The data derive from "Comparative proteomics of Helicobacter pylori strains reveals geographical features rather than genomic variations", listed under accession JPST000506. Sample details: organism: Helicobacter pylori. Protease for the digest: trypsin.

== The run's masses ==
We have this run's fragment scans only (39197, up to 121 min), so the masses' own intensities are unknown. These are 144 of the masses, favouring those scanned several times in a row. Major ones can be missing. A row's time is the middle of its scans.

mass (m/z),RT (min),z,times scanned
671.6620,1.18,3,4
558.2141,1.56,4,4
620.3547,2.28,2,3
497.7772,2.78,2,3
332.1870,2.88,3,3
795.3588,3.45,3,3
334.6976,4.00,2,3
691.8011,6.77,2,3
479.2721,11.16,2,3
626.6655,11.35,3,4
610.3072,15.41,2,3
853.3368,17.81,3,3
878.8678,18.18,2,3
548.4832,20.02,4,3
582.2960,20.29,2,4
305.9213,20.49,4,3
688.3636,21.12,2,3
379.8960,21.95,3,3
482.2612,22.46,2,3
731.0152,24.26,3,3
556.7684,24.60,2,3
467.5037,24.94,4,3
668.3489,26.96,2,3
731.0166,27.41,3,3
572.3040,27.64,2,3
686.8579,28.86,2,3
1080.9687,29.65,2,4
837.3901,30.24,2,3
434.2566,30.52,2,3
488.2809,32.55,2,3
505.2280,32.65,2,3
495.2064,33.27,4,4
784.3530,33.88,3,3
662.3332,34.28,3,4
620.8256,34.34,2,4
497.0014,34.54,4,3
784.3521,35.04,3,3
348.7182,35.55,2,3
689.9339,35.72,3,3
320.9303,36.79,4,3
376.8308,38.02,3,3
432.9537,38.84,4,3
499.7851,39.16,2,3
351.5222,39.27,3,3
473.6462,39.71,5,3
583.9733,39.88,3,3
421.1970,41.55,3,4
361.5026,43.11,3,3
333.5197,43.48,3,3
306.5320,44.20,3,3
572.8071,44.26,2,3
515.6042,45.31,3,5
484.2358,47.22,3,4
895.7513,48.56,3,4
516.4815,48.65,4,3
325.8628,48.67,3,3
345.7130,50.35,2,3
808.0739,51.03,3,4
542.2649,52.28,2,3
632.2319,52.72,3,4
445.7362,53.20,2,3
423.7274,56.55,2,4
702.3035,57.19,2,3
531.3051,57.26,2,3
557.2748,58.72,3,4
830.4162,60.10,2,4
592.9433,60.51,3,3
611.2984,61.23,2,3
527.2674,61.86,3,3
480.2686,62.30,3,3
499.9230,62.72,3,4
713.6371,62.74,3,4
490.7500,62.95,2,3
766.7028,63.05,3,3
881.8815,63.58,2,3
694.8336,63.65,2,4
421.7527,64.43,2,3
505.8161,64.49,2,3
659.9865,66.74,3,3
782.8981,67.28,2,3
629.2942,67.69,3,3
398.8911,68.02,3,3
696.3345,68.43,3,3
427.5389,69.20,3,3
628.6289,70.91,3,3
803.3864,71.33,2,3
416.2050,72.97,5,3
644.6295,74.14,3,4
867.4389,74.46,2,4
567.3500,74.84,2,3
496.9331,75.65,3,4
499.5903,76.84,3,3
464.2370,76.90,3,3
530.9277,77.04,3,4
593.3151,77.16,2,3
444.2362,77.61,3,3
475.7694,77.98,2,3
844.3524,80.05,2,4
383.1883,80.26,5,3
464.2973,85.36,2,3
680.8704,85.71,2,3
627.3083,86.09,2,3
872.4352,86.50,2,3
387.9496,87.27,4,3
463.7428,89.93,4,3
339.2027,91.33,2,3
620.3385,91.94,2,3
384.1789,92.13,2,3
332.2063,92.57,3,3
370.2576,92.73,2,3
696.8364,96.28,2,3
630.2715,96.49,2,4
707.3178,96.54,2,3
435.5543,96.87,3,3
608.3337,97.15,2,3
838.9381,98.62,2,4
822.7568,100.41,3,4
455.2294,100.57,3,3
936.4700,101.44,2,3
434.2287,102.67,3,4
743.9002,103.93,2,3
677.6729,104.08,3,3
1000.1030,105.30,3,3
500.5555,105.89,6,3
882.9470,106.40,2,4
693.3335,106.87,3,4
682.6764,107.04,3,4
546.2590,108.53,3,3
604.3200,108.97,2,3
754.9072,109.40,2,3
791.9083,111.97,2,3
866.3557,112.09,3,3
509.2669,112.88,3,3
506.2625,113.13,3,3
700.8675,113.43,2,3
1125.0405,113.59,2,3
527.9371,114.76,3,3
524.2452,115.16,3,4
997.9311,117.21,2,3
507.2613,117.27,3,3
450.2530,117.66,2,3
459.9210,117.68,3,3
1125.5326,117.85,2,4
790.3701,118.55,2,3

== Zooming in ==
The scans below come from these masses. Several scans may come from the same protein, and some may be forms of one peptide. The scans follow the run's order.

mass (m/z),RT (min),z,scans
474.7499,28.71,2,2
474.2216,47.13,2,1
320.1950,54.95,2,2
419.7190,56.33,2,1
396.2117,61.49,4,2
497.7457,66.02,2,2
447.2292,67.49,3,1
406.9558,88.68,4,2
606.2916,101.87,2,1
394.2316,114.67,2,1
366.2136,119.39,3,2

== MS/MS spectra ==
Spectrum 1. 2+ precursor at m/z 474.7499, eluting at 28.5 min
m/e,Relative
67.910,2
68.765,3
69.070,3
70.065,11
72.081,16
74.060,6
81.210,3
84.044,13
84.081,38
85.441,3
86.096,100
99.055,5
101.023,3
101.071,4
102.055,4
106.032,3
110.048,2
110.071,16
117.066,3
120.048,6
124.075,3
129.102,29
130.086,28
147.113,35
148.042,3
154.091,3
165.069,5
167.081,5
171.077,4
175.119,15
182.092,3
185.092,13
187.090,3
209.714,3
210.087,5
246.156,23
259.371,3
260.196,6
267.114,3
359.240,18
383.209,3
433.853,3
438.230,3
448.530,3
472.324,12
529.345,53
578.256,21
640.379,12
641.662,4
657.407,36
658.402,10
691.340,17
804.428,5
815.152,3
Ranking: {"GSM[Oxidation]QGLLAR": "confident"}
From: a variant or close relative of Thiol peroxidase (tpx, A0ABD7CCR1)
What each peak is: 86.096: immonium L/I | 529.345: y5 | 657.407: y6 | 246.156: y2 | 359.240: y3 | 175.119: y1 | 84.044: immonium Q-NH3 | 640.379: y6-NH3 | 472.324: y4 | 101.071: immonium Q | 117.066: a2

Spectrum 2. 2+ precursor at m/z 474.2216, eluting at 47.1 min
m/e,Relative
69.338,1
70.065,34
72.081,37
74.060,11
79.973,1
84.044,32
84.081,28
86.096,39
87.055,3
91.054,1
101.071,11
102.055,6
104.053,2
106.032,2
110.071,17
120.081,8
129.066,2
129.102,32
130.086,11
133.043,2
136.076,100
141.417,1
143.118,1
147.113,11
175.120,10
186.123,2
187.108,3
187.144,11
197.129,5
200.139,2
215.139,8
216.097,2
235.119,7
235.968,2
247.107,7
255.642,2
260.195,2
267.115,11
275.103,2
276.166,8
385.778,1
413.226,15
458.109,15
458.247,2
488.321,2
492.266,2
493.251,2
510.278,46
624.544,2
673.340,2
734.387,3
Ranking: {"[Gln->pyro-Glu]-QYYPHTR": "confident"}
From: Uncharacterized protein jhp_0985 (jhp_0985, Q9ZKF3) (or a close relative)
What each peak is: 136.076: immonium Y | 510.278: y4 | 70.065: immonium P | 84.044: a1 | 110.071: immonium H | 413.226: y3 | 101.071: immonium Q | 74.060: immonium T | 175.120: y1 | 276.166: y2 | 235.119: PH internal | 247.107: a2 | 255.642: y4²⁺ | 275.103: b2 | 493.251: y4-NH3 | 673.340: y5 | 492.266: y4-H2O

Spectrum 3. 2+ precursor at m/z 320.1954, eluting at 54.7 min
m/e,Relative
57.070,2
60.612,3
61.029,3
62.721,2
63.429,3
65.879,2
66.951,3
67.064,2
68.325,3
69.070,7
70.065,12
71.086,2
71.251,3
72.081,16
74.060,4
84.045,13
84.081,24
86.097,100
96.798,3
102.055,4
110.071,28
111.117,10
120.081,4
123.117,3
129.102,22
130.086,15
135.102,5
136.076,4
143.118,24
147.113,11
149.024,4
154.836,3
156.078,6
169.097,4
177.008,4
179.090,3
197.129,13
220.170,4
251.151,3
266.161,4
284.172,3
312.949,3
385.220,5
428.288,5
Ranking: unassigned

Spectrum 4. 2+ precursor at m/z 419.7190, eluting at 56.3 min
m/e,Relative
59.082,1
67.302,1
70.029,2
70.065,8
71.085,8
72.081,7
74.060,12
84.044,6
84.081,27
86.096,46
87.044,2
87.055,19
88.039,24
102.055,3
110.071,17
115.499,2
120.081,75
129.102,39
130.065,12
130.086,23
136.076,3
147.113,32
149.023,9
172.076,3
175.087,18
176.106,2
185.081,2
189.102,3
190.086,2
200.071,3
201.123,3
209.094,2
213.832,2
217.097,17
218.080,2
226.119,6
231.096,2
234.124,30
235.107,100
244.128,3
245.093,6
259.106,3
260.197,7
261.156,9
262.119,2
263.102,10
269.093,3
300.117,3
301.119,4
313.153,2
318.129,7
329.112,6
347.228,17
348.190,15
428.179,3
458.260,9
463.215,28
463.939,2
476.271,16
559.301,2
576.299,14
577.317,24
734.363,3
Ranking: {"NFTESLK": "fairly confident"}
From: Uncharacterized protein jhp_0985 (jhp_0985, Q9ZKF3)
What each peak is: 120.081: immonium F | 86.096: immonium L/I | 129.102: y1-H2O | 147.113: y1 | 234.124: a2 | 84.081: immonium K-NH3 | 577.317: y5 | 130.086: y1-NH3 | 87.055: a1 | 347.228: y3 | 476.271: y4 | 74.060: immonium T | 458.260: y4-H2O | 318.129: TES internal | 260.197: y2 | 84.044: immonium E-H2O | 245.093: b2-NH3 | 300.117: TES-H2O internal | 102.055: immonium E | 262.119: b2

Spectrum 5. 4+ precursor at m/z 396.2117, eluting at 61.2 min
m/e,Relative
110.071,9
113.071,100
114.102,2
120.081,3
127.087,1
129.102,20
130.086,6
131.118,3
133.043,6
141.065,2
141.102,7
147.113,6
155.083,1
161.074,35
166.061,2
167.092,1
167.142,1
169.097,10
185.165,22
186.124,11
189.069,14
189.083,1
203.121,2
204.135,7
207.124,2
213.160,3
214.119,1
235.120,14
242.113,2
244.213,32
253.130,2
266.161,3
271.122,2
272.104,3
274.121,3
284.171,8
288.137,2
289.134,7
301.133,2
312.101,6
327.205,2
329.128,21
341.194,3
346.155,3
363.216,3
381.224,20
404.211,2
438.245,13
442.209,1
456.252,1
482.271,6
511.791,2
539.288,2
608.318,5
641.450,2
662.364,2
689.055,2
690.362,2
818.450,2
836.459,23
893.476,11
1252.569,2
Ranking: unknown

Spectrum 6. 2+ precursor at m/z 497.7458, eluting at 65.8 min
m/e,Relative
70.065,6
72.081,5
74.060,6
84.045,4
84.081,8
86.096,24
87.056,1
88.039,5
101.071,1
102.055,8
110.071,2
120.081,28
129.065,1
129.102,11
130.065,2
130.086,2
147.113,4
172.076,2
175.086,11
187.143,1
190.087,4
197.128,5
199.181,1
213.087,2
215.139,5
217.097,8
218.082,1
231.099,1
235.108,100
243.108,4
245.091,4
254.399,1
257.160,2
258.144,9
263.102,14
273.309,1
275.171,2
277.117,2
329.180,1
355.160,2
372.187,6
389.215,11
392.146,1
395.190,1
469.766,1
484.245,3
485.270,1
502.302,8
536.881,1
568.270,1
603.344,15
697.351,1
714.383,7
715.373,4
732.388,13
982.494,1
Ranking: {"DFETLNQK": "confident"}
From: Uncharacterized protein jhp_0985 (jhp_0985, Q9ZKF3) (or a close relative)
What each peak is: 235.108: a2 | 120.081: immonium F | 86.096: immonium L/I | 603.344: y5 | 263.102: b2 | 732.388: y6 | 389.215: y3 | 129.102: y1-H2O | 258.144: y2-NH3 | 84.081: immonium K-NH3 | 502.302: y4 | 102.055: immonium E | 714.383: y6-H2O | 74.060: immonium T | 372.187: y3-NH3 | 88.039: a1 | 197.128: TL-H2O internal | 215.139: TL internal | 84.045: immonium E-H2O | 243.108: NQ internal | 147.113: y1 | 245.091: b2-H2O | 213.087: ET-H2O internal | 257.160: y2-H2O | 130.086: y1-NH3 | 275.171: y2 | 277.117: FE internal | 231.099: ET internal | 87.056: immonium N | 392.146: b3 | 101.071: immonium Q | 187.143: TL-CO internal | 485.270: y4-NH3 | 329.180: TLN internal

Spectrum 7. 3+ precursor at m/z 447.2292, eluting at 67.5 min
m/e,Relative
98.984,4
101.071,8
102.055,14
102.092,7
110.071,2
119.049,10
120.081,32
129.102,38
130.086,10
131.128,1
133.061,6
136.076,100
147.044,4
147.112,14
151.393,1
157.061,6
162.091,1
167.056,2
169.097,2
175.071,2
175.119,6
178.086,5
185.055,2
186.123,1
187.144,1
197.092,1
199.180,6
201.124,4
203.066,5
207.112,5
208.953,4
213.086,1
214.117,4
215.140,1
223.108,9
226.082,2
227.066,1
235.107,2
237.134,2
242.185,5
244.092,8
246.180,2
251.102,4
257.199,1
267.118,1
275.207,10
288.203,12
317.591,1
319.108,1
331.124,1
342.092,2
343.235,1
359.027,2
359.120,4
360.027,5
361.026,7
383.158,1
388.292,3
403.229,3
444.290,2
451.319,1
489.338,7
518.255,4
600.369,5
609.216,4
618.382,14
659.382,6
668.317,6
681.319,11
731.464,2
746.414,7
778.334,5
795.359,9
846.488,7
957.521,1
Ranking: {"YSDQDIETLKK": "confident"}
From: DUF262 domain-containing protein (HPKE_15360, A0A7G1HTT3)
What each peak is: 136.076: immonium Y | 129.102: y1-H2O | 102.055: immonium E | 618.382: y5 | 147.112: y1 | 130.086: y1-NH3 | 275.207: y2 | 223.108: a2 | 101.071: immonium Q | 489.338: y4 | 846.488: y7 | 600.369: y5-H2O | 251.102: b2 | 609.216: b5 | 359.120: DQD internal | 388.292: y3 | 731.464: y6 | 343.235: TLK internal | 957.521: y8-NH3 | 257.199: y2-H2O | 331.124: SDQ internal
Further peaks fit a co-eluting peptide: VNYDDLR [z=2] - 175.119: y1 | 214.117: b2 | 288.203: y2 | 403.229: y3 | 518.255: y4 | 681.319: y5 | 795.359: y6

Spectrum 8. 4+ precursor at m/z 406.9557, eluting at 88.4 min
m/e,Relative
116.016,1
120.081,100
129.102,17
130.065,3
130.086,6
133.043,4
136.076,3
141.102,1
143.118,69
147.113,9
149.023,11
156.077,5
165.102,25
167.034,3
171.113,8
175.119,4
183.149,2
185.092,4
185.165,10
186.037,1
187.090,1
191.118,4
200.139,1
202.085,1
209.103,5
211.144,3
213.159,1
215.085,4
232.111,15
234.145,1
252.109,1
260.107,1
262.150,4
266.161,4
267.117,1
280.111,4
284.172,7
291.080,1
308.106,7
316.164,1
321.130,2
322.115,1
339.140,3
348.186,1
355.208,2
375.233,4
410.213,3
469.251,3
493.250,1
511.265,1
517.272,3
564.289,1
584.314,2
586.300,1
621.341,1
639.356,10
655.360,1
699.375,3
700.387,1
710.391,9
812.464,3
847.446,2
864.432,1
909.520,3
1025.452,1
Ranking: {"GIFC[Carbamidomethyl]VSNHAGLNAHK": "confident"}
From: Purine-nucleoside phosphorylase (F7218_02830, A0A7K1NZK8)
What each peak is: 120.081: immonium F | 143.118: a2 | 129.102: y1-H2O | 232.111: C[Carbamidomethyl]V-CO internal | 639.356: y6 | 710.391: y7 | 147.113: y1 | 171.113: b2 | 308.106: FC[Carbamidomethyl] internal | 284.172: y2 | 130.086: y1-NH3 | 209.103: HA internal | 133.043: immonium C(cam) | 266.161: y2-H2O | 280.111: FC[Carbamidomethyl]-CO internal | 339.140: SNH internal | 469.251: y4 | 321.130: SNH-H2O internal | 355.208: y3 | 847.446: y8 | 260.107: C[Carbamidomethyl]V internal | 1025.452: b10-H2O | 252.109: NH internal

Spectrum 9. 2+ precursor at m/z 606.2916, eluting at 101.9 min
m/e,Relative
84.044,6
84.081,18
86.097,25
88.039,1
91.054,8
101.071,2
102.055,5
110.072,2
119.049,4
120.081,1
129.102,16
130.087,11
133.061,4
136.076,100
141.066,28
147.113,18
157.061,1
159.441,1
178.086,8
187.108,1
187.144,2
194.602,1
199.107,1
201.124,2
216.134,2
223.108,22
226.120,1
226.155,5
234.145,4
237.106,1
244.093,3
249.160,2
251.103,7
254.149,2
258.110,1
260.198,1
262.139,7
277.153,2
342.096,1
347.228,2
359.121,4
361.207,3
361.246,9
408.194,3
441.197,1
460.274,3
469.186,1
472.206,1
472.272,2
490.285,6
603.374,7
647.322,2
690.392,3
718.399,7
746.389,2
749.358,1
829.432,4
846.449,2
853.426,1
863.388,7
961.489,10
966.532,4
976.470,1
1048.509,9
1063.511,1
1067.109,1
Relative to scan 7, the neutral mass is about 128.10 Da lighter. Shared peaks include scan 7's b2 and y1. Shifted by that mass: scan 7's y3 to 260.198 (y2 here), y4 to 361.246 (y3 here), y5 to 490.285 (y4 here), y6 to 603.374 (y5 here), y7 to 718.399 (y6 here).
Ranking: {"YSDQDIETLK": "confident"}
From: DUF262 domain-containing protein (HPKE_15360, A0A7G1HTT3)
What each peak is: 136.076: immonium Y | 86.097: immonium L/I | 223.108: a2 | 84.081: immonium K-NH3 | 147.113: y1 | 129.102: y1-H2O | 130.087: y1-NH3 | 961.489: y8 | 1048.509: y9 | 361.246: y3 | 718.399: y6 | 251.103: b2 | 603.374: y5 | 490.285: y4 | 84.044: immonium E-H2O | 102.055: immonium E | 829.432: y7-NH3 | 359.121: DQD internal | 244.093: DQ internal | 101.071: immonium Q | 472.272: y4-H2O | 846.449: y7 | 260.198: y2 | 88.039: immonium D | 472.206: DQDI internal

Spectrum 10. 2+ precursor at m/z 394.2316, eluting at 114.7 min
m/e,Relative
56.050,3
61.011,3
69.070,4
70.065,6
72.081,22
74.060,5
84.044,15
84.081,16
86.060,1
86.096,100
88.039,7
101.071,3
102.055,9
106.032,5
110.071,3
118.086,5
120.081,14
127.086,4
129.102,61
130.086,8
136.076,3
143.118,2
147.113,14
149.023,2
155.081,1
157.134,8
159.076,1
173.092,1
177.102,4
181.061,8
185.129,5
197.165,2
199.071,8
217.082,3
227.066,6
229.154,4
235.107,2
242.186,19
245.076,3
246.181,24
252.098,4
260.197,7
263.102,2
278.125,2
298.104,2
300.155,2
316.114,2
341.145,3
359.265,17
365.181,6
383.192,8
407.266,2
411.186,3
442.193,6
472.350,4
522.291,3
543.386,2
Ranking: {"EDAILKV": "confident"}
From: Ribosome-recycling factor (frr, P56398)
What each peak is: 86.096: immonium L/I | 246.181: y2 | 72.081: immonium V | 242.186: LK internal | 359.265: y3 | 84.081: immonium K-NH3 | 84.044: immonium E-H2O | 102.055: a1 | 157.134: AI-CO internal | 88.039: immonium D | 227.066: b2-H2O | 118.086: y1 | 185.129: AI internal | 472.350: y4 | 229.154: y2-NH3 | 411.186: b4-H2O | 217.082: a2 | 245.076: b2 | 298.104: b3-H2O | 316.114: b3 | 300.155: DAI internal | 543.386: y5

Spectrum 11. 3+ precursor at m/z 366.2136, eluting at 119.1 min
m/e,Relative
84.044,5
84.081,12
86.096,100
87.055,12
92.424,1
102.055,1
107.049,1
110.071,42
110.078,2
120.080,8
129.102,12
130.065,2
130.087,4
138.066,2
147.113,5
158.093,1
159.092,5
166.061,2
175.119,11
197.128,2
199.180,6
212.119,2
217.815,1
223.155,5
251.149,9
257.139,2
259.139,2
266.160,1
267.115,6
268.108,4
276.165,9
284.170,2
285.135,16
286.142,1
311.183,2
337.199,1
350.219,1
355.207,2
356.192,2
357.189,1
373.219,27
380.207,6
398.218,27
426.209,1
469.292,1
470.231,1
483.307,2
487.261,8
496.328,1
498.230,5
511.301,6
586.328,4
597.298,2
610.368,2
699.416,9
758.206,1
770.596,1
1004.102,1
Ranking: {"LFHLVNPTR": "confident"}
From: a variant or close relative of Pantothenate synthetase (panC, P56061)
What each peak is: 86.096: immonium L/I | 110.071: immonium H | 373.219: y3 | 398.218: b3 | 285.135: FH internal | 87.055: immonium N | 175.119: y1 | 699.416: y6 | 251.149: HL internal | 276.165: y2 | 487.261: y4 | 120.080: immonium F | 380.207: b3-H2O | 511.301: b4 | 223.155: HL-CO internal | 586.328: y5 | 355.207: y3-H2O | 356.192: y3-NH3 | 257.139: FH-CO internal | 259.139: y2-NH3 | 483.307: a4 | 610.368: b5 | 350.219: HLV internal | 158.093: y1-NH3 | 470.231: y4-NH3

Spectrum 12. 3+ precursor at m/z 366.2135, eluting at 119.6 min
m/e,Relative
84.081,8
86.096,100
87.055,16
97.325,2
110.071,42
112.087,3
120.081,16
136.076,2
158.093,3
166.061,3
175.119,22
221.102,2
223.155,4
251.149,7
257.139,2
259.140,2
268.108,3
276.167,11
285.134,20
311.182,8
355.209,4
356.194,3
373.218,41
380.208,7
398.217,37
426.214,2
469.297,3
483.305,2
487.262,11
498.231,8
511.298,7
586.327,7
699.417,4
The same precursor as scan 11. Shared peaks include that scan's b3, b4, y1, y2, y3, y4, y5 and y6.
Ranking: {"LFHLVNPTR": "confident"}
From: a variant or close relative of Pantothenate synthetase (panC, P56061)
What each peak is: 86.096: immonium L/I | 110.071: immonium H | 373.218: y3 | 398.217: b3 | 175.119: y1 | 285.134: FH internal | 87.055: immonium N | 120.081: immonium F | 276.167: y2 | 487.262: y4 | 511.298: b4 | 586.327: y5 | 380.208: b3-H2O | 251.149: HL internal | 355.209: y3-H2O | 699.417: y6 | 223.155: HL-CO internal | 112.087: immonium R-NH3 | 356.194: y3-NH3 | 158.093: y1-NH3 | 257.139: FH-CO internal | 483.305: a4 | 259.140: y2-NH3

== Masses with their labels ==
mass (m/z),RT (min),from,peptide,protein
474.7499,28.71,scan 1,GSM[Oxidation]QGLLAR,a variant or close relative of tpx
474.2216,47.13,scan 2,[Gln->pyro-Glu]-QYYPHTR,jhp_0985 (or a close relative)
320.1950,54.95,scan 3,unassigned,-
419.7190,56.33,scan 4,NFTESLK,jhp_0985
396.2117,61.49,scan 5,unassigned,-
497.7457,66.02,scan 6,DFETLNQK,jhp_0985 (or a close relative)
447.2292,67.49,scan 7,YSDQDIETLKK,DUF262 domain-containing protein (A0A7G1HTT3)
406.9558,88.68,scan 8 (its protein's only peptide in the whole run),GIFC[Carbamidomethyl]VSNHAGLNAHK,Purine-nucleoside phosphorylase (A0A7K1NZK8) (rests on one peptide)
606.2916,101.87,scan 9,YSDQDIETLK,DUF262 domain-containing protein (A0A7G1HTT3)
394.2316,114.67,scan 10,EDAILKV,frr
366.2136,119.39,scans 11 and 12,LFHLVNPTR,a variant or close relative of panC

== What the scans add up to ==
- Scans 2, 4 and 6: 3 peptides of Uncharacterized protein jhp_0985 (jhp_0985, Q9ZKF3). These scans cover residues 101-107, 481-487 and 595-602 of its 616 residues. 2 of the peptides could also come from a close relative.
- Scans 7 and 9: 2 peptides of DUF262 domain-containing protein (HPKE_15360, A0A7G1HTT3). These scans cover residues 346-356 of its 575 residues.